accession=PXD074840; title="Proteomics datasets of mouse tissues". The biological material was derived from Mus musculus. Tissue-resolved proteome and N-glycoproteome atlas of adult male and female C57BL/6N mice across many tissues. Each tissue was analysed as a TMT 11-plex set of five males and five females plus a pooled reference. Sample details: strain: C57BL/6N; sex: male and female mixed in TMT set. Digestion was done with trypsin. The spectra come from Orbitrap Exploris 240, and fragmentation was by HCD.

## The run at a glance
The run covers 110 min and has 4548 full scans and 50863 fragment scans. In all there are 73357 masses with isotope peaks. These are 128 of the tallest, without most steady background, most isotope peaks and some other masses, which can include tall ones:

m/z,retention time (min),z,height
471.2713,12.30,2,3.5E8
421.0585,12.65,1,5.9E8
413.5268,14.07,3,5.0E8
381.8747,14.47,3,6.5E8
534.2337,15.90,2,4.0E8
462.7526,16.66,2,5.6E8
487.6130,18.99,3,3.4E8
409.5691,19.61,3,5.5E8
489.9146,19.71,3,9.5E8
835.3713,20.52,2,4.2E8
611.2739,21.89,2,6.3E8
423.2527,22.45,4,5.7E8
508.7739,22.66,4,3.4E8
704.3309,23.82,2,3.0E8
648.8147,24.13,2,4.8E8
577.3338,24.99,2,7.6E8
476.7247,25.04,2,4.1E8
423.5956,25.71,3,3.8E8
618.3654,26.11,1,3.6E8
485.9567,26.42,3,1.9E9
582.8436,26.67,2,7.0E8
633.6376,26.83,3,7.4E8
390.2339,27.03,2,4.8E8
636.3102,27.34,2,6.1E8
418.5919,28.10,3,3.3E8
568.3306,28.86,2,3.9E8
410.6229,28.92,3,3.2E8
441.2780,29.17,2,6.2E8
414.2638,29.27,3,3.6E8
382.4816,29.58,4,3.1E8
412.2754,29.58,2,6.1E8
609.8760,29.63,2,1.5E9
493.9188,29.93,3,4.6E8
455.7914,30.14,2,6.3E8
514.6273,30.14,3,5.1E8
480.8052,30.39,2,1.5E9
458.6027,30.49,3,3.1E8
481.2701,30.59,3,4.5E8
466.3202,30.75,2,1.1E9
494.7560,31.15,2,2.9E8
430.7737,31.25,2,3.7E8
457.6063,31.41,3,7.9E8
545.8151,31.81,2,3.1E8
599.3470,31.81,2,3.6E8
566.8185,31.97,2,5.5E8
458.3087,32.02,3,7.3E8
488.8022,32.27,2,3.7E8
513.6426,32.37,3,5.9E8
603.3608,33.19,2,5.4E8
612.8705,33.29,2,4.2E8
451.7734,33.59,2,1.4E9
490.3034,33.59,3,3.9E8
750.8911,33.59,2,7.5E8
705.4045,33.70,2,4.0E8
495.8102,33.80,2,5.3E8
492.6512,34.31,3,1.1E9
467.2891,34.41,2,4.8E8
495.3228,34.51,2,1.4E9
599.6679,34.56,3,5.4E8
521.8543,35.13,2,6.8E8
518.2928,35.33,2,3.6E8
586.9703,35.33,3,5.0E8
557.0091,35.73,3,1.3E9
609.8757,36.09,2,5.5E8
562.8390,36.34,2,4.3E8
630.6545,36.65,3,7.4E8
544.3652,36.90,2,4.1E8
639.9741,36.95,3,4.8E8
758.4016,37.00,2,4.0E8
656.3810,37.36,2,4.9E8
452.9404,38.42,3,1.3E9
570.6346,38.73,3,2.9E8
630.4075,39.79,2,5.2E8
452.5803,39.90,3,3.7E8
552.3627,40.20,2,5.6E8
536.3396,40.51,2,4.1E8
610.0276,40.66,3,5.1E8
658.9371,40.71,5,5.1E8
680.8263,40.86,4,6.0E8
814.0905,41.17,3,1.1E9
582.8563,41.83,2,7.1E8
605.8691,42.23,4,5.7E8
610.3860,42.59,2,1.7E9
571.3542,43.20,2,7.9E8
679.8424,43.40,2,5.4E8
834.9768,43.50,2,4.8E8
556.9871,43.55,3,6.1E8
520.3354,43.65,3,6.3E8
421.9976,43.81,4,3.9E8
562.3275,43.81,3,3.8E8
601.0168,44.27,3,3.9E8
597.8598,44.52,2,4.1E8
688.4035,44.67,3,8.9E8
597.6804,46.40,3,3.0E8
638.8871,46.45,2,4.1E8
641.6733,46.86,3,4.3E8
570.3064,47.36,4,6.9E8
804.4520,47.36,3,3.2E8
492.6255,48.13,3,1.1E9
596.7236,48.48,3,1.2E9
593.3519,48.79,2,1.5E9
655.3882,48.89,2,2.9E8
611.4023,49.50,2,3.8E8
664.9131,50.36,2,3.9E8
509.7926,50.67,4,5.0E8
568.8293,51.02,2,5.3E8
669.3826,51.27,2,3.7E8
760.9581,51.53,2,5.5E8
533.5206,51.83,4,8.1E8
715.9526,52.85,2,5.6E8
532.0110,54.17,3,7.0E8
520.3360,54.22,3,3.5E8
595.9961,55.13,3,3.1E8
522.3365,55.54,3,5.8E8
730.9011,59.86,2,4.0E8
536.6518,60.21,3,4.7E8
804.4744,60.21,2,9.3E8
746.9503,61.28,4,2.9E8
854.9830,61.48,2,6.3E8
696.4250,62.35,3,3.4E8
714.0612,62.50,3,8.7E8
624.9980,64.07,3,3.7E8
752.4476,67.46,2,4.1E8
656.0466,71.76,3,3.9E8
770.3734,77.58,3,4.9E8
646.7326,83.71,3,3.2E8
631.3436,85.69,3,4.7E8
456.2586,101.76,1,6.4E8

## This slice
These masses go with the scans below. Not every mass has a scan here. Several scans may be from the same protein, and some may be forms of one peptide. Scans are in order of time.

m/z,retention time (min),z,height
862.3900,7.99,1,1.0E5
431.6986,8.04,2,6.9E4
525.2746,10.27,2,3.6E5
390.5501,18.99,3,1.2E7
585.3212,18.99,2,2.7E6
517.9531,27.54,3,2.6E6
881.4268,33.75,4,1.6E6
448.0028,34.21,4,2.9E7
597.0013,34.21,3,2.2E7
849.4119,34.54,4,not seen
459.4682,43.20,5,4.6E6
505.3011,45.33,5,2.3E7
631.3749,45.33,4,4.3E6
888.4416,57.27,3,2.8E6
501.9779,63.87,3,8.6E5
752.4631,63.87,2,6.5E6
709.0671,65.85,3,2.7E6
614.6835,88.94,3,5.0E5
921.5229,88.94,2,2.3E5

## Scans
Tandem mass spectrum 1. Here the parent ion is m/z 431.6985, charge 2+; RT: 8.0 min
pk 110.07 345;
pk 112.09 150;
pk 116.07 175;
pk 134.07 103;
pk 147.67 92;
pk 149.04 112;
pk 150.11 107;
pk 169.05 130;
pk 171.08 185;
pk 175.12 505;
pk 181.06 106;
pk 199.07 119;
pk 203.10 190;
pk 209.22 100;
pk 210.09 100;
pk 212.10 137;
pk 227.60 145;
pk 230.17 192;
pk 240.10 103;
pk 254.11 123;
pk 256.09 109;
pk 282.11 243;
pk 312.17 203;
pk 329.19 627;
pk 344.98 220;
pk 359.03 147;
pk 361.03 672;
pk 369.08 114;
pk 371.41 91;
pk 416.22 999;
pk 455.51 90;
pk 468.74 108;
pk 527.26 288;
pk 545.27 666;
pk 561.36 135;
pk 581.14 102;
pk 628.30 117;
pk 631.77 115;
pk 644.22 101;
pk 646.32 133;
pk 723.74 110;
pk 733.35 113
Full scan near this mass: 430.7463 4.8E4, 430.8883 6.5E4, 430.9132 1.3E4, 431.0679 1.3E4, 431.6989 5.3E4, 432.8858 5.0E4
Hits:
1. (+42.01)-SSTESPGR [firm, 99%]
Protein: Synaptophysin-like protein 2 (Sypl2, O89104)
Interpreted peaks: 175.12 [y1] | 329.19 [y3] | 416.22 [y4] | 545.27 [y5] | 646.32 [y6] | 733.35 [y7] | 312.17 [y3-NH3] | 527.26 [y5-H2O] | 628.30 [y6-H2O] | 199.07 [b2-H2O] | 112.09 [immonium R-NH3]

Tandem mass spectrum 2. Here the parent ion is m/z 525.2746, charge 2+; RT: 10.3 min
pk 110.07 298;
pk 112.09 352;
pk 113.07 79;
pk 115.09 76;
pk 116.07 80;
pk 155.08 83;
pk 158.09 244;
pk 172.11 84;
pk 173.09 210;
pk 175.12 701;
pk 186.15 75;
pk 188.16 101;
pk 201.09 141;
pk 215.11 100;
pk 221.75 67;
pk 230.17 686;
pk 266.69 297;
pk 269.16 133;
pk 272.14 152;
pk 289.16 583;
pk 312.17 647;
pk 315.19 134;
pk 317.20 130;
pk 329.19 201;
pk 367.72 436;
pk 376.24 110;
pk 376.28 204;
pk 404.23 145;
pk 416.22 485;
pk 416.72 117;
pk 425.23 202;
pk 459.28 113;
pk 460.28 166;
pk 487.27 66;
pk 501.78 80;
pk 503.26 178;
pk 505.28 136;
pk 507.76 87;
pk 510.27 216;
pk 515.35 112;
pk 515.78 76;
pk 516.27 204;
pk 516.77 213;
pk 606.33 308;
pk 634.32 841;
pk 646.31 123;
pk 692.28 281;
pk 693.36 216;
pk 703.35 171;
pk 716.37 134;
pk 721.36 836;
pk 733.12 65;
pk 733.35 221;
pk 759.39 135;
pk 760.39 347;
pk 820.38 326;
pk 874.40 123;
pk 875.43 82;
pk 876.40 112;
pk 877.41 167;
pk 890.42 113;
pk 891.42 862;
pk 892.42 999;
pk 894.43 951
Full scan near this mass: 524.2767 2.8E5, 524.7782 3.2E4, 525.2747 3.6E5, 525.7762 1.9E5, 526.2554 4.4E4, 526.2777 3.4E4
Against scan 1, this peptide measures about 187.15 Da heavier. Recurring here: scan 1's y1, y3, y4, y6 and y7.
Hits:
1. (+229.16)-SSTESPGR [firm, 99%]
Protein: Synaptophysin-like protein 2 (Sypl2, O89104)
Interpreted peaks: 175.12 [y1] | 329.19 [y3] | 416.22 [y4] | 646.31 [y6] | 733.35 [y7] | 317.20 [b1] | 404.23 [b2] | 505.28 [b3] | 634.32 [b4] | 721.36 [b5] | 875.43 [b7] | 158.09 [y1-NH3] | 215.11 [y2-NH3] | 312.17 [y3-NH3] | 487.27 [b3-H2O] | 703.35 [b5-H2O] | 376.24 [a2] | 606.33 [a4] | 693.36 [a5] | 516.27 [parent-H2O^2+] | 112.09 [immonium R-NH3] | 230.17 [tag ion] | 516.77 [parent-H2O^2+ M+1]

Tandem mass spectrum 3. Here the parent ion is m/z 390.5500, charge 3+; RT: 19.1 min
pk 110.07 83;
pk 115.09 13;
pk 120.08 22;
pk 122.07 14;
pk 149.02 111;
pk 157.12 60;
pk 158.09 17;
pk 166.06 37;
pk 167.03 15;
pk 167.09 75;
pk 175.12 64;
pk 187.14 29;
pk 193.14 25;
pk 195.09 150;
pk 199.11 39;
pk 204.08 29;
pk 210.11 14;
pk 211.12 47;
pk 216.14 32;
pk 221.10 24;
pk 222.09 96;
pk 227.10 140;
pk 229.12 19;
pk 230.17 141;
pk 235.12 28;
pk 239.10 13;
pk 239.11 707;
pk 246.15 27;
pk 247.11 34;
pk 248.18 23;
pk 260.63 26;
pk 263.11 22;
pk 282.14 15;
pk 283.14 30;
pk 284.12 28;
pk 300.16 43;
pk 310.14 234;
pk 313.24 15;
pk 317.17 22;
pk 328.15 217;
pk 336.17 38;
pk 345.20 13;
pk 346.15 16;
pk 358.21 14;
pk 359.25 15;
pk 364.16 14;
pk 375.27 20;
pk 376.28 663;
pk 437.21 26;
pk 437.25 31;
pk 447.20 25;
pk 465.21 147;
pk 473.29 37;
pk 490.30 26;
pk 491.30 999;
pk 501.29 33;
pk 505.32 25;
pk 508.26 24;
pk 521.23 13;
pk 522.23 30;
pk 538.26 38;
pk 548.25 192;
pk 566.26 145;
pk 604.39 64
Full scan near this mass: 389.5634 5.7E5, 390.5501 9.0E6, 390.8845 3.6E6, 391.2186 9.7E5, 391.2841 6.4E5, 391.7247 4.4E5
Hits:
1. THPETLDK(+229.16) [firm, 99%]
Protein: Myoglobin (Mb, P04247)
Interpreted peaks: 376.28 [y1] | 491.30 [y2] | 246.15 [y2^2+] | 604.39 [y3] | 239.11 [b2] | 336.17 [b3] | 465.21 [b4] | 566.26 [b5] | 359.25 [y1-NH3] | 473.29 [y2-H2O] | 221.10 [b2-H2O] | 447.20 [b4-H2O] | 548.25 [b5-H2O] | 211.12 [a2] | 437.21 [a4] | 538.26 [a5] | 199.11 [int. PE-CO] | 227.10 [int. PE] | 229.12 [int. LD] | 235.12 [int. HP] | 310.14 [int. PET-H2O] | 328.15 [int. PET] | 346.15 [int. HPE-H2O] | 364.16 [int. HPE] | 110.07 [immonium H] | 230.17 [tag ion]

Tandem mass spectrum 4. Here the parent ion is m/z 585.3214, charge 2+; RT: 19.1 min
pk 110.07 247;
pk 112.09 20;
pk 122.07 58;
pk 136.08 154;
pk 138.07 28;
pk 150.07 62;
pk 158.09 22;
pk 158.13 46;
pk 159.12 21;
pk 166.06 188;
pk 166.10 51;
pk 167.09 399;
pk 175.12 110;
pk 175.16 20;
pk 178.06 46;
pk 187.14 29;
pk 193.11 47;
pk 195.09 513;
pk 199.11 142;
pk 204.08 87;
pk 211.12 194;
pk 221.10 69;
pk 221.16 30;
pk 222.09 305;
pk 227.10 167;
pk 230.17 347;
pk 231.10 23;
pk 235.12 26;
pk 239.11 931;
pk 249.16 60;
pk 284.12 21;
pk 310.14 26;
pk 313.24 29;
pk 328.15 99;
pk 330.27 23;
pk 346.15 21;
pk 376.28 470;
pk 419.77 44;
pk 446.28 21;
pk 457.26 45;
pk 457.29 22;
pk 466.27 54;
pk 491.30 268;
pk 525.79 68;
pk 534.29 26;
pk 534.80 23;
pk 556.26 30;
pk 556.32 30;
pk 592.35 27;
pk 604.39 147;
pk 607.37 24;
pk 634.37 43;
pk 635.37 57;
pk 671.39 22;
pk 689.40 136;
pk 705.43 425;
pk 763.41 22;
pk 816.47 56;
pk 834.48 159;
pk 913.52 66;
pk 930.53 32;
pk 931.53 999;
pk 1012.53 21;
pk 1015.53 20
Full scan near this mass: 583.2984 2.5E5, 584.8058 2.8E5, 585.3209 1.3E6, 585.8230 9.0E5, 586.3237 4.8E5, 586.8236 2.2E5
The same neutral mass as scan 3, in a different charge state and at about the same time. Recurring here: scan 3's b2, y1, y2 and y3.
Hits:
1. THPETLDK(+229.16) [firm, 99%]
Protein: Myoglobin (Mb, P04247)
Interpreted peaks: 376.28 [y1] | 491.30 [y2] | 604.39 [y3] | 705.43 [y4] | 834.48 [y5] | 931.53 [y6] | 466.27 [y6^2+] | 534.80 [y7^2+] | 239.11 [b2] | 816.47 [y5-H2O] | 913.52 [y6-H2O] | 457.26 [y6-H2O^2+] | 525.79 [y7-H2O^2+] | 221.10 [b2-H2O] | 211.12 [a2] | 199.11 [int. PE-CO] | 227.10 [int. PE] | 231.10 [int. ET] | 235.12 [int. HP] | 310.14 [int. PET-H2O] | 328.15 [int. PET] | 556.26 [int. PETLD] | 110.07 [immonium H] | 230.17 [tag ion]

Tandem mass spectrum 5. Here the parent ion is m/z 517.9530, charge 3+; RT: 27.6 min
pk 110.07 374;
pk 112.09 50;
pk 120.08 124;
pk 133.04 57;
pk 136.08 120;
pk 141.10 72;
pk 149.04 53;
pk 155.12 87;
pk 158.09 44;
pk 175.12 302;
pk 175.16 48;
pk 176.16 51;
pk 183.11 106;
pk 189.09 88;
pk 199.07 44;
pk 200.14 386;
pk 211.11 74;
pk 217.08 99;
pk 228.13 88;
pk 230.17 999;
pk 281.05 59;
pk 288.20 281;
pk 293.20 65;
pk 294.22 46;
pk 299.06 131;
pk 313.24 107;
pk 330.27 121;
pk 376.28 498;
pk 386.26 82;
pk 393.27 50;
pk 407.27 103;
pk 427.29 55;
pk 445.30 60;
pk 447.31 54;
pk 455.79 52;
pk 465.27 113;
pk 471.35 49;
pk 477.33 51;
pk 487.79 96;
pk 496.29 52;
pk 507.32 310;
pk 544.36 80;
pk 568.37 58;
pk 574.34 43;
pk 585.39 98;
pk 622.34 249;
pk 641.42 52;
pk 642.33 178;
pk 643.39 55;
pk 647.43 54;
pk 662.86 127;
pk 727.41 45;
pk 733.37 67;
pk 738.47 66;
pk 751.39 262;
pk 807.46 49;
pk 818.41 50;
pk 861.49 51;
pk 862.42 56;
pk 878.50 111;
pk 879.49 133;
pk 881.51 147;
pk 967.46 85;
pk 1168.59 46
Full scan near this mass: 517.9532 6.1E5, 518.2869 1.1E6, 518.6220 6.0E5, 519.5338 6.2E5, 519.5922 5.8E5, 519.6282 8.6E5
Hits:
1. NLK(+229.16)SEEDMK(+229.16) [firm, 99%]
Protein: Myoglobin (Mb, P04247)
Interpreted peaks: 376.28 [y1] | 507.32 [y2] | 622.34 [y3] | 751.39 [y4] | 967.46 [y6] | 662.86 [y7^2+] | 228.13 [b2] | 585.39 [b3] | 293.20 [b3^2+] | 733.37 [y4-H2O] | 862.42 [y5-H2O] | 211.11 [b2-NH3] | 568.37 [b3-NH3] | 200.14 [a2] | 574.34 [int. K(+229.16)SE] | 230.17 [tag ion]

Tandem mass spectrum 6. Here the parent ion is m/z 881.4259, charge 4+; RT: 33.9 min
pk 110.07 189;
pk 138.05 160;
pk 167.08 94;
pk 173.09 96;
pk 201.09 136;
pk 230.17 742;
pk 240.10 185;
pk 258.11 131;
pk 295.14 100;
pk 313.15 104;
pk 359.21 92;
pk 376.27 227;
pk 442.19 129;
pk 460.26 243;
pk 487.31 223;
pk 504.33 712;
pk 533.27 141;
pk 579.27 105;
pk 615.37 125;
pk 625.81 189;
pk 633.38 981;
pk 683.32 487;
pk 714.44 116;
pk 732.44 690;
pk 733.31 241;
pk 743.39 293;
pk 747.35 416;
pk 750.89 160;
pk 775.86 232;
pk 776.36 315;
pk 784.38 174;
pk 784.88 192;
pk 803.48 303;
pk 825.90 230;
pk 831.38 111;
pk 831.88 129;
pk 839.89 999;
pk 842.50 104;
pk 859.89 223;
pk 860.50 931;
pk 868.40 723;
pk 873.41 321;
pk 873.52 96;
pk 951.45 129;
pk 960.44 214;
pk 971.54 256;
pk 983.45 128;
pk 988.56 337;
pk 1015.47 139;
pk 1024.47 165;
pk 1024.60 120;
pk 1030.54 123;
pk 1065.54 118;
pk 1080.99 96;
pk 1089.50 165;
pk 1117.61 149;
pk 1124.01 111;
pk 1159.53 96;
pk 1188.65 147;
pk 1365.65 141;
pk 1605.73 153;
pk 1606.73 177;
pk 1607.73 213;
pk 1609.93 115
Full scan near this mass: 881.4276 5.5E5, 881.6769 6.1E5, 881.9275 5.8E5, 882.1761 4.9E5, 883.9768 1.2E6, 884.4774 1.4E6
Hits:
1. (+229.16)-ETPWHGQGQDQGQGPSQESAAEQGAVEK(+229.16)Q [firm, 99%]
Protein: Synaptophysin-like protein 2 (Sypl2, O89104)
Interpreted peaks: 504.33 [y2] | 633.38 [y3] | 732.44 [y4] | 803.48 [y5] | 860.50 [y6] | 988.56 [y7] | 1117.61 [y8] | 1188.65 [y9] | 359.21 [b1] | 460.26 [b2] | 743.39 [b4] | 1065.54 [b7] | 533.27 [b7^2+] | 625.81 [b9^2+] | 1365.65 [b10] | 683.32 [b10^2+] | 747.35 [b11^2+] | 775.86 [b12^2+] | 839.89 [b13^2+] | 868.40 [b14^2+] | 960.44 [b16^2+] | 1024.47 [b17^2+] | 487.31 [y2-NH3] | 615.37 [y3-H2O] | 714.44 [y4-H2O] | 842.50 [y6-H2O] | 971.54 [y7-NH3] | 831.38 [b13-NH3^2+] | 859.89 [b14-NH3^2+] | 951.45 [b16-H2O^2+] | 1015.47 [b17-H2O^2+] | 1124.01 [b19-NH3^2+] | 1159.53 [b20-NH3^2+] | 173.09 [int. AE-CO] | 201.09 [int. AE] | 240.10 [int. QE-H2O] | 258.11 [int. QE] | 295.14 [int. PSQ-H2O] | 313.15 [int. PSQ] | 442.19 [int. PSQE] | 110.07 [immonium H] | 230.17 [tag ion] | 776.36 [b12^2+ M+1] | 831.88 [b13-NH3^2+ M+1]

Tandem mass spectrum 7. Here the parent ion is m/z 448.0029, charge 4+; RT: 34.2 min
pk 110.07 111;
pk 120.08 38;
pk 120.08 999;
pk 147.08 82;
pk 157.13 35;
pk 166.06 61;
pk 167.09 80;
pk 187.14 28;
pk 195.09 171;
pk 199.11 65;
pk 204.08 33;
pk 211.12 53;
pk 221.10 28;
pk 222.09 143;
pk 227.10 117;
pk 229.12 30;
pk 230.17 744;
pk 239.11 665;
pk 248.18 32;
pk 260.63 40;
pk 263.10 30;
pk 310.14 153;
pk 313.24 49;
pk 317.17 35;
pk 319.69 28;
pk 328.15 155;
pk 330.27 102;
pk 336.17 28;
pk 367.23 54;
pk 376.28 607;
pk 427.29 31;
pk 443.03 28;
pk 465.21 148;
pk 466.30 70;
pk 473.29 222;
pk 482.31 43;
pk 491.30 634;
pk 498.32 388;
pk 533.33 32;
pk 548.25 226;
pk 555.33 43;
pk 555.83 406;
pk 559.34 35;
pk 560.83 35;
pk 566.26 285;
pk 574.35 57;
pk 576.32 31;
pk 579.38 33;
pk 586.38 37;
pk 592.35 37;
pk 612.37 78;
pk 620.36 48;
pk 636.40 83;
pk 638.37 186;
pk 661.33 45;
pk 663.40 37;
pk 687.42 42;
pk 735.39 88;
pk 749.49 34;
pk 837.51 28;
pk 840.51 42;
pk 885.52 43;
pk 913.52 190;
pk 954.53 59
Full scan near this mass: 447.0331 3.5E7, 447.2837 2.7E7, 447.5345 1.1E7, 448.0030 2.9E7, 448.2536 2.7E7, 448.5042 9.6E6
Compared with scan 4, this peptide measures about 619.35 Da heavier. Recurring here: that scan's b2, y1 and y2.
Hits:
1. THPETLDK(+229.16)FDK(+229.16) [firm, 99%]
Protein: Myoglobin (Mb, P04247)
Interpreted peaks: 376.28 [y1] | 491.30 [y2] | 638.37 [y3] | 319.69 [y3^2+] | 498.32 [y4^2+] | 555.83 [y5^2+] | 612.37 [y6^2+] | 239.11 [b2] | 336.17 [b3] | 465.21 [b4] | 566.26 [b5] | 576.32 [b8^2+] | 473.29 [y2-H2O] | 620.36 [y3-H2O] | 221.10 [b2-H2O] | 548.25 [b5-H2O] | 661.33 [b6-H2O] | 211.12 [a2] | 199.11 [int. PE-CO] | 227.10 [int. PE] | 229.12 [int. LD] | 263.10 [int. FD] | 310.14 [int. PET-H2O] | 328.15 [int. PET] | 586.38 [int. LDK(+229.16)] | 687.42 [int. TLDK(+229.16)] | 735.39 [int. DK(+229.16)FD] | 913.52 [int. PETLDK(+229.16)] | 110.07 [immonium H] | 120.08 [immonium F] | 230.17 [tag ion]

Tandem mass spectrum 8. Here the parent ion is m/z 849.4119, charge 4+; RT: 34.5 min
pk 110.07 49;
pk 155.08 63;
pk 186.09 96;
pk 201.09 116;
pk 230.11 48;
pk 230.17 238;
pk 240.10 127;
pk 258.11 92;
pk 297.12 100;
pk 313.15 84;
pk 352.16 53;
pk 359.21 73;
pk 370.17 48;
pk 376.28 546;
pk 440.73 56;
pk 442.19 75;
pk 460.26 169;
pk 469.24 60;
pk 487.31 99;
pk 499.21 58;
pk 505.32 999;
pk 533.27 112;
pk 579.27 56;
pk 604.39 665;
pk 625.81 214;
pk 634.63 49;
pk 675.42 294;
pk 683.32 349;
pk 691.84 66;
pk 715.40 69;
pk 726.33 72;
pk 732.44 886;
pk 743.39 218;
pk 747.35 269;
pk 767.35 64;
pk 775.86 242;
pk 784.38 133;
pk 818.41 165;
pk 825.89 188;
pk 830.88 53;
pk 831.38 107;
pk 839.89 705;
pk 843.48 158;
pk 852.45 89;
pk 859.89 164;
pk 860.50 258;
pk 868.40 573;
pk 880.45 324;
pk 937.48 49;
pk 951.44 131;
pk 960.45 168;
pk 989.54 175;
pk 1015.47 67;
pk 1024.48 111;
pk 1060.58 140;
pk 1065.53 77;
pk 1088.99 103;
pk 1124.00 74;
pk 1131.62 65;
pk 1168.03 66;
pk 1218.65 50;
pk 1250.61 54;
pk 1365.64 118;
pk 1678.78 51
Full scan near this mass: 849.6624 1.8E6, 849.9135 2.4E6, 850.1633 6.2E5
Compared with scan 6, the neutral mass is about 128.06 Da lighter. The peaks in common include scan 6's b10, b10^2+, b11^2+, b12^2+, b13^2+, b14^2+, b16^2+ and b17^2+. Moved by the same mass: that scan's y2 to 376.28 (y1 here), y3 to 505.32 (y2 here), y4 to 604.39 (y3 here), y5 to 675.42 (y4 here), y6 to 732.44 (y5 here).
Hits:
1. (+229.16)-ETPWHGQGQDQGQGPSQESAAEQGAVEK(+229.16) [firm, 99%]
Protein: Synaptophysin-like protein 2 (Sypl2, O89104)
Interpreted peaks: 376.28 [y1] | 505.32 [y2] | 604.39 [y3] | 675.42 [y4] | 732.44 [y5] | 860.50 [y6] | 989.54 [y7] | 1060.58 [y8] | 1131.62 [y9] | 1218.65 [y10] | 359.21 [b1] | 460.26 [b2] | 743.39 [b4] | 880.45 [b5] | 440.73 [b5^2+] | 937.48 [b6] | 469.24 [b6^2+] | 1065.53 [b7] | 533.27 [b7^2+] | 1250.61 [b9] | 625.81 [b9^2+] | 1365.64 [b10] | 683.32 [b10^2+] | 747.35 [b11^2+] | 775.86 [b12^2+] | 1678.78 [b13] | 839.89 [b13^2+] | 868.40 [b14^2+] | 960.45 [b16^2+] | 1024.48 [b17^2+] | 1088.99 [b18^2+] | 1168.03 [b20^2+] | 487.31 [y2-H2O] | 843.48 [y6-NH3] | 767.35 [b12-NH3^2+] | 830.88 [b13-H2O^2+] | 831.38 [b13-NH3^2+] | 859.89 [b14-NH3^2+] | 951.44 [b16-H2O^2+] | 1015.47 [b17-H2O^2+] | 1124.00 [b19-NH3^2+] | 715.40 [a4] | 852.45 [a5] | 155.08 [int. GP] | 186.09 [int. GQ] | 201.09 [int. AE] | 230.11 [int. SAA] | 240.10 [int. QE-H2O] | 258.11 [int. QE] | 313.15 [int. PSQ] | 370.17 [int. QGPS] | 442.19 [int. PSQE] | 110.07 [immonium H] | 230.17 [tag ion]

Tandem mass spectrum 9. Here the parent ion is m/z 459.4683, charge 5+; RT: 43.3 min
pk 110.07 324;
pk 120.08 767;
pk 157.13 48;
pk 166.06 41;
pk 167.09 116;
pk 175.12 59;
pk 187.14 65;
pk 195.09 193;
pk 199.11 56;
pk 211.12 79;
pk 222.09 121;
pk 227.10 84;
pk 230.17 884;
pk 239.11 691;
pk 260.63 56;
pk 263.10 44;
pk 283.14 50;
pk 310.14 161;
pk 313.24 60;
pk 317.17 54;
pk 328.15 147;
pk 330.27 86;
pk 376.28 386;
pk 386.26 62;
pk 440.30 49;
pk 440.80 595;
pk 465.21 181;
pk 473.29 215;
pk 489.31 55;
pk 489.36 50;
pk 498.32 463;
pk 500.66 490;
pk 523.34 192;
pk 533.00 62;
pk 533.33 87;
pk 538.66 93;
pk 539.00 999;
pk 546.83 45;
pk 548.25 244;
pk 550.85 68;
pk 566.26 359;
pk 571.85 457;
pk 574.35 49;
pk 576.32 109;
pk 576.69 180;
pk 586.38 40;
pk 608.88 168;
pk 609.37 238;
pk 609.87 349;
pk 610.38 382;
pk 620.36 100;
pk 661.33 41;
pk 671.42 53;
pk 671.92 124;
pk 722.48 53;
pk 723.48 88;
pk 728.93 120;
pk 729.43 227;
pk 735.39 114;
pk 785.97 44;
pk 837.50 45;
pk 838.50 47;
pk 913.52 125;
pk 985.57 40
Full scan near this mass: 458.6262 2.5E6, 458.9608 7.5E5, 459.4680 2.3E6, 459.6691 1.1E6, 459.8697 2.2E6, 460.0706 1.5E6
Relative to scan 7, the neutral mass is about 504.32 Da heavier. Shared peaks include scan 7's b2, b4, b5, b8^2+ and y1. Shifted by that mass, divided by the ion's charge: scan 7's y3^2+ to 571.85 (y5^2+ here).
Hits:
1. THPETLDK(+229.16)FDK(+229.16)FK(+229.16) [firm, 99%]
Protein: Myoglobin (Mb, P04247)
Interpreted peaks: 376.28 [y1] | 523.34 [y2] | 440.80 [y3^2+] | 498.32 [y4^2+] | 571.85 [y5^2+] | 500.66 [y6^3+] | 539.00 [y7^3+] | 576.69 [y8^3+] | 610.38 [y9^3+] | 239.11 [b2] | 465.21 [b4] | 566.26 [b5] | 576.32 [b8^2+] | 489.31 [y4-H2O^2+] | 548.25 [b5-H2O] | 661.33 [b6-H2O] | 211.12 [a2] | 199.11 [int. PE-CO] | 227.10 [int. PE] | 263.10 [int. FD] | 310.14 [int. PET-H2O] | 328.15 [int. PET] | 473.29 [int. DK(+229.16)] | 586.38 [int. LDK(+229.16)] | 620.36 [int. DK(+229.16)F] | 735.39 [int. DK(+229.16)FD] | 913.52 [int. PETLDK(+229.16)] | 110.07 [immonium H] | 120.08 [immonium F] | 230.17 [tag ion]

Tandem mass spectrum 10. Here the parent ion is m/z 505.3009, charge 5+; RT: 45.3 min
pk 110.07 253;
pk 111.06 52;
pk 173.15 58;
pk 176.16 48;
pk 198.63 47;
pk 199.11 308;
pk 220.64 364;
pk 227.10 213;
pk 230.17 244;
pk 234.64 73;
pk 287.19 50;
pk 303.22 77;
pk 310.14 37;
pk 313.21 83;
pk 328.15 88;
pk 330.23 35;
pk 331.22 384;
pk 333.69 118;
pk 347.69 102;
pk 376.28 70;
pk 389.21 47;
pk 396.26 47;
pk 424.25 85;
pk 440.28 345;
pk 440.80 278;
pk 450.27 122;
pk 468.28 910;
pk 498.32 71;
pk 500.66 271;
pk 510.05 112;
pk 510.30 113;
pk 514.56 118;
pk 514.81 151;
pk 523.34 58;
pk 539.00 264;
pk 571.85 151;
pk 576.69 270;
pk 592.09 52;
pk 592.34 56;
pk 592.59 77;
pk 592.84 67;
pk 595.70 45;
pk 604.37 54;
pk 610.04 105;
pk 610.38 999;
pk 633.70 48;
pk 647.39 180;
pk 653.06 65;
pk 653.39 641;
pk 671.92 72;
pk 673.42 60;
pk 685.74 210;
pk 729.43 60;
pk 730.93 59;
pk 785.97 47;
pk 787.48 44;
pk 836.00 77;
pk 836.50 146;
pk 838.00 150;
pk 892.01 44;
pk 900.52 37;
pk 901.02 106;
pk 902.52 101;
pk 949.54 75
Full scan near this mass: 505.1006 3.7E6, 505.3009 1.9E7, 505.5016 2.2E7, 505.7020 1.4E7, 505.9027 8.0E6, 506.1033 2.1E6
Against scan 9, the neutral mass is about 229.16 Da heavier. Recurring here: scan 9's y2, y3^2+, y4^2+, y5^2+, y6^3+, y7^3+, y8^3+ and y9^3+. Moved by the same mass: that scan's b2 to 468.28.
Hits:
1. (+229.16)-THPETLDK(+229.16)FDK(+229.16)FK(+229.16) [firm, 99%]
Protein: Myoglobin (Mb, P04247)
Interpreted peaks: 376.28 [y1] | 523.34 [y2] | 440.80 [y3^2+] | 498.32 [y4^2+] | 571.85 [y5^2+] | 500.66 [y6^3+] | 539.00 [y7^3+] | 576.69 [y8^3+] | 610.38 [y9^3+] | 653.39 [y10^3+] | 685.74 [y11^3+] | 331.22 [b1] | 468.28 [b2] | 234.64 [b2^2+] | 347.69 [b4^2+] | 450.27 [b2-H2O] | 389.21 [b5-H2O^2+] | 303.22 [a1] | 440.28 [a2] | 199.11 [int. PE-CO] | 227.10 [int. PE] | 310.14 [int. PET-H2O] | 328.15 [int. PET] | 110.07 [immonium H] | 230.17 [tag ion]

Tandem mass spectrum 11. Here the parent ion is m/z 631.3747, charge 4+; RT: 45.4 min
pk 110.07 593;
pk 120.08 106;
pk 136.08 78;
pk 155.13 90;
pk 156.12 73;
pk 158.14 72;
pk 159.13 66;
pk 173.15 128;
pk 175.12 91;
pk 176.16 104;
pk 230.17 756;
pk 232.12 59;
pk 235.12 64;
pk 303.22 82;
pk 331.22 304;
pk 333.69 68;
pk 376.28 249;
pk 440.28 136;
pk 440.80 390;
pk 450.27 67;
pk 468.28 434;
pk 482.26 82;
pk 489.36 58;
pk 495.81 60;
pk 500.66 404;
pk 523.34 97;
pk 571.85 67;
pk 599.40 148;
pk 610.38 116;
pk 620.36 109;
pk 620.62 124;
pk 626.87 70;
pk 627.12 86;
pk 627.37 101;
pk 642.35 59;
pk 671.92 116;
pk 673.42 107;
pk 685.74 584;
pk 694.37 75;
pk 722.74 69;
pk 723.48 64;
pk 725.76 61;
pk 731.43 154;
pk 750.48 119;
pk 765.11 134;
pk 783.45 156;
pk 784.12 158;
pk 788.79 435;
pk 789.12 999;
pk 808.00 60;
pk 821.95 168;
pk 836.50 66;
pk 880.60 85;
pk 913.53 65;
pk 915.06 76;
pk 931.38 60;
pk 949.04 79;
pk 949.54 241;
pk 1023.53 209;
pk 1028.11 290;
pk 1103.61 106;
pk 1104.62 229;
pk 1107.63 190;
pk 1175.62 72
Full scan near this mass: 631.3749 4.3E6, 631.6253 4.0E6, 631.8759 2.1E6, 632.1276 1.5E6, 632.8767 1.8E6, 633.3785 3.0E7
Same neutral mass as scan 10, in a different charge state and at about the same time. Recurring here: that scan's b2, y1, y2, y3^2+, y5^2+, y6^3+, y9^3+ and y11^3+.
Hits:
1. (+229.16)-THPETLDK(+229.16)FDK(+229.16)FK(+229.16) [firm, 99%]
Protein: Myoglobin (Mb, P04247)
Interpreted peaks: 376.28 [y1] | 523.34 [y2] | 880.60 [y3] | 440.80 [y3^2+] | 571.85 [y5^2+] | 750.48 [y6^2+] | 500.66 [y6^3+] | 808.00 [y7^2+] | 915.06 [y9^2+] | 610.38 [y9^3+] | 1028.11 [y11^2+] | 685.74 [y11^3+] | 731.43 [y12^3+] | 331.22 [b1] | 468.28 [b2] | 694.37 [b4] | 1023.53 [b7] | 821.95 [b10^2+] | 450.27 [b2-H2O] | 303.22 [a1] | 440.28 [a2] | 626.87 [parent-H2O^4+] | 627.12 [parent-NH3^4+] | 235.12 [int. HP] | 620.36 [int. DK(+229.16)F] | 913.53 [int. PETLDK(+229.16)] | 110.07 [immonium H] | 120.08 [immonium F] | 230.17 [tag ion] | 627.37 [parent-NH3^4+ M+1]

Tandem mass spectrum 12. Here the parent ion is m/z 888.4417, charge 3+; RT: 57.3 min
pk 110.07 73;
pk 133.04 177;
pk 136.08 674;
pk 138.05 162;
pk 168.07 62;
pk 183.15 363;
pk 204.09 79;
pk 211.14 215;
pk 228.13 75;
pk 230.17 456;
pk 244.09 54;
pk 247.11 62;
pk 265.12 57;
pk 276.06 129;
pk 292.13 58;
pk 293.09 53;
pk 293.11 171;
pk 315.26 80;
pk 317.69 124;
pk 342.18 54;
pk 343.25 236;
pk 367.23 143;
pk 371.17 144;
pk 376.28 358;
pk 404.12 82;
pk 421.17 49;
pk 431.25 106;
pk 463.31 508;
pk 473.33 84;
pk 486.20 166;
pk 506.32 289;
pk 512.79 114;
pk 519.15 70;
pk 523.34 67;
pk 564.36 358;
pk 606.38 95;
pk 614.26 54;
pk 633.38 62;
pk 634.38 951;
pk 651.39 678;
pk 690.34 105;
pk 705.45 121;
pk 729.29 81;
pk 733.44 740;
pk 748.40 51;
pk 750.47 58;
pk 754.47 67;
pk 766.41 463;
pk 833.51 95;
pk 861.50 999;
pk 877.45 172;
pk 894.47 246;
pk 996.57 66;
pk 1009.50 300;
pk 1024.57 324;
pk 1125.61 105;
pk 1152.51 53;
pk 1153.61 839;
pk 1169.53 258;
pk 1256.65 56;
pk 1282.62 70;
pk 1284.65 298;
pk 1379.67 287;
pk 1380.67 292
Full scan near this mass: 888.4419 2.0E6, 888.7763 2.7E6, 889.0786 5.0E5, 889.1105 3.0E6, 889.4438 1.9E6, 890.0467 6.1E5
Hits:
1. (+229.16)-LYQVQYEMPLC(+57.02)DQDSTSK(+229.16) [firm, 99%]
Protein: Synaptophysin-like protein 2 (Sypl2, O89104)
Interpreted peaks: 376.28 [y1] | 463.31 [y2] | 564.36 [y3] | 651.39 [y4] | 766.41 [y5] | 894.47 [y6] | 1009.50 [y7] | 1169.53 [y8] | 1282.62 [y9] | 1379.67 [y10] | 690.34 [y10^2+] | 343.25 [b1] | 506.32 [b2] | 634.38 [b3] | 733.44 [b4] | 861.50 [b5] | 1024.57 [b6] | 1153.61 [b7] | 1284.65 [b8] | 633.38 [y4-H2O] | 748.40 [y5-H2O] | 877.45 [y6-NH3] | 1152.51 [y8-NH3] | 315.26 [a1] | 606.38 [a3] | 705.45 [a4] | 833.51 [a5] | 996.57 [a6] | 1125.61 [a7] | 1256.65 [a8] | 183.15 [int. PL-CO] | 211.14 [int. PL] | 228.13 [int. QV] | 244.09 [int. DQ] | 265.12 [int. YE-CO] | 276.06 [int. C(+57.02)D] | 292.13 [int. YQ] | 293.11 [int. YE] | 342.18 [int. MPL] | 371.17 [int. PLC(+57.02)] | 404.12 [int. C(+57.02)DQ] | 421.17 [int. QYE] | 486.20 [int. PLC(+57.02)D] | 519.15 [int. C(+57.02)DQD] | 614.26 [int. PLC(+57.02)DQ] | 729.29 [int. PLC(+57.02)DQD] | 133.04 [immonium C(cam)] | 136.08 [immonium Y] | 230.17 [tag ion] | 1380.67 [y10 M+1]

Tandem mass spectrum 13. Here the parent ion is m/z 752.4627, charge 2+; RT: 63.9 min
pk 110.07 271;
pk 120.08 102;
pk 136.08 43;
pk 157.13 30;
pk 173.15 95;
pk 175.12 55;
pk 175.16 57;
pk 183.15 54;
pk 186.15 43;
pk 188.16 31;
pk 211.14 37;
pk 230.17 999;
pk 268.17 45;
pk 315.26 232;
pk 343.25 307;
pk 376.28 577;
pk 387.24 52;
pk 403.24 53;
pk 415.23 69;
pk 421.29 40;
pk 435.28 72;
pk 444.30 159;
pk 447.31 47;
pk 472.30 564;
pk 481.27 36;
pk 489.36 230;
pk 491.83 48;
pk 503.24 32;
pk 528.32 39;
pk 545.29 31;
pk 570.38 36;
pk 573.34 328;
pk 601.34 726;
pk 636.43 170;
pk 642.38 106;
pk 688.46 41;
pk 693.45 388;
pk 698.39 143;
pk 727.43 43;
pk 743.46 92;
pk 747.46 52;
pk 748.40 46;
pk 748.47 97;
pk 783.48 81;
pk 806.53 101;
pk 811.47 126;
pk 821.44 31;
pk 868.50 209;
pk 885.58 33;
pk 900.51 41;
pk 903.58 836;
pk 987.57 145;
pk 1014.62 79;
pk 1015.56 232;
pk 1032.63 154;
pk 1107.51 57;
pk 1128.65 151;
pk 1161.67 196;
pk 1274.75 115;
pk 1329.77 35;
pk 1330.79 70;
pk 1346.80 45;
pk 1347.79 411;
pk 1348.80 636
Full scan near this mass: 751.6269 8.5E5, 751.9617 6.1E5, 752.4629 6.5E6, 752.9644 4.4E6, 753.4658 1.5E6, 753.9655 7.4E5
Hits:
1. (+229.16)-LEEPLGFIK(+229.16) [firm, 99%]
Protein: Synaptophysin-like protein 2 (Sypl2, O89104)
Interpreted peaks: 376.28 [y1] | 489.36 [y2] | 636.43 [y3] | 693.45 [y4] | 806.53 [y5] | 903.58 [y6] | 1032.63 [y7] | 1161.67 [y8] | 343.25 [b1] | 472.30 [b2] | 601.34 [b3] | 698.39 [b4] | 811.47 [b5] | 868.50 [b6] | 1015.56 [b7] | 1128.65 [b8] | 1014.62 [y7-H2O] | 315.26 [a1] | 444.30 [a2] | 573.34 [a3] | 783.48 [a5] | 987.57 [a7] | 743.46 [parent-H2O^2+] | 183.15 [int. PL-CO] | 211.14 [int. PL] | 268.17 [int. PLG] | 415.23 [int. PLGF] | 528.32 [int. PLGFI] | 120.08 [immonium F] | 230.17 [tag ion]

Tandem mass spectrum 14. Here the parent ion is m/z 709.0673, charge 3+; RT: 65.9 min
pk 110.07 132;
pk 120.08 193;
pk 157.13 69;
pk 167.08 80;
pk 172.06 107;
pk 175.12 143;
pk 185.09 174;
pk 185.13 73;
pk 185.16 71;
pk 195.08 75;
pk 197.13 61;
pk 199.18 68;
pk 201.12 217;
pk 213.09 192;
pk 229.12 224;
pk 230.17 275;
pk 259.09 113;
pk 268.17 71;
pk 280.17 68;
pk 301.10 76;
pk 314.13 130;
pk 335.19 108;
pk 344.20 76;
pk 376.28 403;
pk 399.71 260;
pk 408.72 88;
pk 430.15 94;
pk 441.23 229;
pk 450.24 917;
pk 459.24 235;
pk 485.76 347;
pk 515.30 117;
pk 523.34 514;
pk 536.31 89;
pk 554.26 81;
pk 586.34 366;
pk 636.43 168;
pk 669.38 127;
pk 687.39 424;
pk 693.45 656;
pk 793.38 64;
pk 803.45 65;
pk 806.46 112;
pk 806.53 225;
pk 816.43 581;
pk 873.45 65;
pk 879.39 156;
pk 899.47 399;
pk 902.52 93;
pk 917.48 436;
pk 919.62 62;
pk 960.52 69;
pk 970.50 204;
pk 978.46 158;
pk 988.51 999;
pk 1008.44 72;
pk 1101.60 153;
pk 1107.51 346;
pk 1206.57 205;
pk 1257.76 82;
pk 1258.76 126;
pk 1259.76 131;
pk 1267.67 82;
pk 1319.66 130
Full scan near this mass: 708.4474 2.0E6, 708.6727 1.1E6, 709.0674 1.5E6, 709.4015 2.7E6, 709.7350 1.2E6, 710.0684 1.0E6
Hits:
1. VEADLAGHGQEVLIGLFK(+229.16) [firm, 99%]
Protein: Myoglobin (Mb, P04247)
Interpreted peaks: 376.28 [y1] | 523.34 [y2] | 636.43 [y3] | 693.45 [y4] | 806.53 [y5] | 919.62 [y6] | 229.12 [b2] | 793.38 [b8] | 978.46 [b10] | 1107.51 [b11] | 554.26 [b11^2+] | 1206.57 [b12] | 1319.66 [b13] | 1258.76 [y9-NH3] | 201.12 [a2] | 110.07 [immonium H] | 120.08 [immonium F] | 230.17 [tag ion] | 1259.76 [y9-NH3 M+1]

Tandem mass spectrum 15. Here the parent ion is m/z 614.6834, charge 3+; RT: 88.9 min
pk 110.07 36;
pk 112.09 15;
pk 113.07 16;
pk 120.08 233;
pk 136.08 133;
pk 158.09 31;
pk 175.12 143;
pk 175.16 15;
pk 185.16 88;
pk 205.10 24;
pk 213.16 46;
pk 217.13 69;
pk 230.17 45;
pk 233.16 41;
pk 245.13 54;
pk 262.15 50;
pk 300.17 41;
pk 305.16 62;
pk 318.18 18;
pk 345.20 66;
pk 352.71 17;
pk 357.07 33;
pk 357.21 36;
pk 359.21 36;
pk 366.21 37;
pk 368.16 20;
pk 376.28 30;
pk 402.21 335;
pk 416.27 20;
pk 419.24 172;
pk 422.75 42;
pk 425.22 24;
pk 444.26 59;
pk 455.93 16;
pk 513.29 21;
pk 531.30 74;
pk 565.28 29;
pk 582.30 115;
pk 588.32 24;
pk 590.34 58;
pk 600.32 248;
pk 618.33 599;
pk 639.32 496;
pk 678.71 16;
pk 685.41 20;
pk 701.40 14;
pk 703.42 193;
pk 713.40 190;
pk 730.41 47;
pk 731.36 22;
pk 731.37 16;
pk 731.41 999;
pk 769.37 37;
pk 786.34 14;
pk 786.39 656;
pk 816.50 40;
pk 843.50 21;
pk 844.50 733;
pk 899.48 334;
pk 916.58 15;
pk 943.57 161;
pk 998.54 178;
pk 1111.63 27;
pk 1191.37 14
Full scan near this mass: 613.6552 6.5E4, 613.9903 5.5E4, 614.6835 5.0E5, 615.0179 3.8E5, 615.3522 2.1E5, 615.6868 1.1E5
Hits:
1. (+229.16)-DVSSIIVLFGYPFR [firm, 99%]
Protein: Synaptophysin-like protein 2 (Sypl2, O89104)
Interpreted peaks: 175.12 [y1] | 419.24 [y3] | 582.30 [y4] | 639.32 [y5] | 786.39 [y6] | 899.48 [y7] | 998.54 [y8] | 1111.63 [y9] | 345.20 [b1] | 444.26 [b2] | 531.30 [b3] | 618.33 [b4] | 731.41 [b5] | 844.50 [b6] | 943.57 [b7] | 158.09 [y1-NH3] | 305.16 [y2-NH3] | 402.21 [y3-NH3] | 565.28 [y4-NH3] | 769.37 [y6-NH3] | 513.29 [b3-H2O] | 600.32 [b4-H2O] | 713.40 [b5-H2O] | 416.27 [a2] | 590.34 [a4] | 703.42 [a5] | 816.50 [a6] | 185.16 [int. IV-CO] | 205.10 [int. FG] | 213.16 [int. IV] | 217.13 [int. PF-CO] | 245.13 [int. PF] | 318.18 [int. LFG] | 368.16 [int. FGY] | 112.09 [immonium R-NH3] | 120.08 [immonium F] | 136.08 [immonium Y] | 230.17 [tag ion]

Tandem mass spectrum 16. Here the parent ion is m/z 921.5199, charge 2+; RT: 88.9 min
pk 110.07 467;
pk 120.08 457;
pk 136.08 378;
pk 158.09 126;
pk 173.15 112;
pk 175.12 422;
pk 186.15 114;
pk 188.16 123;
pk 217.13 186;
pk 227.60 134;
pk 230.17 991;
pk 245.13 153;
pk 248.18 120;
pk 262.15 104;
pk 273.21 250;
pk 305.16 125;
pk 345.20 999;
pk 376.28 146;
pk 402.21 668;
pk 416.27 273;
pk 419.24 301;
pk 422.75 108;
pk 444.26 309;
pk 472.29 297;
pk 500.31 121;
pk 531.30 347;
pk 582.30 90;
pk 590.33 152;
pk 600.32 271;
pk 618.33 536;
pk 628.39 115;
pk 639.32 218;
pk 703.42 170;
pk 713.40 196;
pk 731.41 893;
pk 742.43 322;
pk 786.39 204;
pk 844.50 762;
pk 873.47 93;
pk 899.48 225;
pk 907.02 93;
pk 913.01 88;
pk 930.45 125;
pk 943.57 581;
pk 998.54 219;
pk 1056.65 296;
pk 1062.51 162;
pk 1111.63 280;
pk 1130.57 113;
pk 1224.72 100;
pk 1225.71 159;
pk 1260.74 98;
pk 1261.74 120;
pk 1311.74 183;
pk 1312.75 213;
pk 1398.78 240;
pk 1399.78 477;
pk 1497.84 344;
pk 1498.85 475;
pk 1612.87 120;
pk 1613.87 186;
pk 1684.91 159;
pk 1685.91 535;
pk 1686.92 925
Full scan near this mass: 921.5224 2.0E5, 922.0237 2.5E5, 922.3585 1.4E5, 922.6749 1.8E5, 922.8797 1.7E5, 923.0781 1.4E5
The same neutral mass as scan 15, in a different charge state and at about the same time. Recurring here: that scan's y1, y3, y4, y5, y6, y7, y8 and y9.
Hits:
1. (+229.16)-DVSSIIVLFGYPFR [firm, 99%]
Protein: Synaptophysin-like protein 2 (Sypl2, O89104)
Interpreted peaks: 175.12 [y1] | 419.24 [y3] | 582.30 [y4] | 639.32 [y5] | 786.39 [y6] | 899.48 [y7] | 998.54 [y8] | 1111.63 [y9] | 1224.72 [y10] | 1311.74 [y11] | 1398.78 [y12] | 1497.84 [y13] | 345.20 [b1] | 444.26 [b2] | 531.30 [b3] | 618.33 [b4] | 731.41 [b5] | 844.50 [b6] | 943.57 [b7] | 1056.65 [b8] | 1260.74 [b10] | 158.09 [y1-NH3] | 305.16 [y2-NH3] | 402.21 [y3-NH3] | 600.32 [b4-H2O] | 713.40 [b5-H2O] | 416.27 [a2] | 590.33 [a4] | 703.42 [a5] | 913.01 [parent-NH3^2+] | 217.13 [int. PF-CO] | 245.13 [int. PF] | 120.08 [immonium F] | 136.08 [immonium Y] | 230.17 [tag ion] | 1261.74 [b10 M+1] | 1312.75 [y11 M+1] | 1498.85 [y13 M+1]
Probable second peptide in the scan: (+229.16)-VEAVNMAEGIIHDTETK(+229.16)MEEFK(+229.16)DQLPADEC(+57.02)NK(+229.16), charge 5, m/z 922.48; its peaks: 376.28 [y1] | 628.39 [b4] | 742.43 [b5] | 873.47 [b6] | 1062.51 [y7] | 1130.57 [b9]

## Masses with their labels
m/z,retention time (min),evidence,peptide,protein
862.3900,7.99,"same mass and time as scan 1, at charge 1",(+42.01)-SSTESPGR,Sypl2
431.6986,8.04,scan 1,(+42.01)-SSTESPGR,Sypl2
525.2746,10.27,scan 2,(+229.16)-SSTESPGR,Sypl2
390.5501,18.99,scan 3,THPETLDK(+229.16),Mb
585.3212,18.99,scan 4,THPETLDK(+229.16),Mb
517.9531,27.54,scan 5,NLK(+229.16)SEEDMK(+229.16),Mb
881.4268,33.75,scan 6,(+229.16)-ETPWHGQGQDQGQGPSQESAAEQGAVEK(+229.16)Q,Sypl2
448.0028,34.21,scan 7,THPETLDK(+229.16)FDK(+229.16),Mb
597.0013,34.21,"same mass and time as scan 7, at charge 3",THPETLDK(+229.16)FDK(+229.16),Mb
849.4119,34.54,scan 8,(+229.16)-ETPWHGQGQDQGQGPSQESAAEQGAVEK(+229.16),Sypl2
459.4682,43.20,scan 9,THPETLDK(+229.16)FDK(+229.16)FK(+229.16),Mb
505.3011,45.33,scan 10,(+229.16)-THPETLDK(+229.16)FDK(+229.16)FK(+229.16),Mb
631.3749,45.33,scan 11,(+229.16)-THPETLDK(+229.16)FDK(+229.16)FK(+229.16),Mb
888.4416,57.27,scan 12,(+229.16)-LYQVQYEMPLC(+57.02)DQDSTSK(+229.16),Sypl2
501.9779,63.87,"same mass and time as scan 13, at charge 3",(+229.16)-LEEPLGFIK(+229.16),Sypl2
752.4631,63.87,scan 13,(+229.16)-LEEPLGFIK(+229.16),Sypl2
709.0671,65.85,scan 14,VEADLAGHGQEVLIGLFK(+229.16),Mb
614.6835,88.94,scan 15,(+229.16)-DVSSIIVLFGYPFR,Sypl2
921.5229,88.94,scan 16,(+229.16)-DVSSIIVLFGYPFR,Sypl2

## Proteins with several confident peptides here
- Scans 1, 2, 6, 8, 12, 13, 15 and 16: 6 peptides of Synaptophysin-like protein 2 (Sypl2, O89104). These scans cover residues 2-9, 31-39, 72-103 and 236-264 of its 264 residues.
- Scans 3, 4, 5, 7, 9, 10, 11 and 14: 5 peptides of Myoglobin (Mb, P04247). These scans cover residues 18-57 of its 154 residues.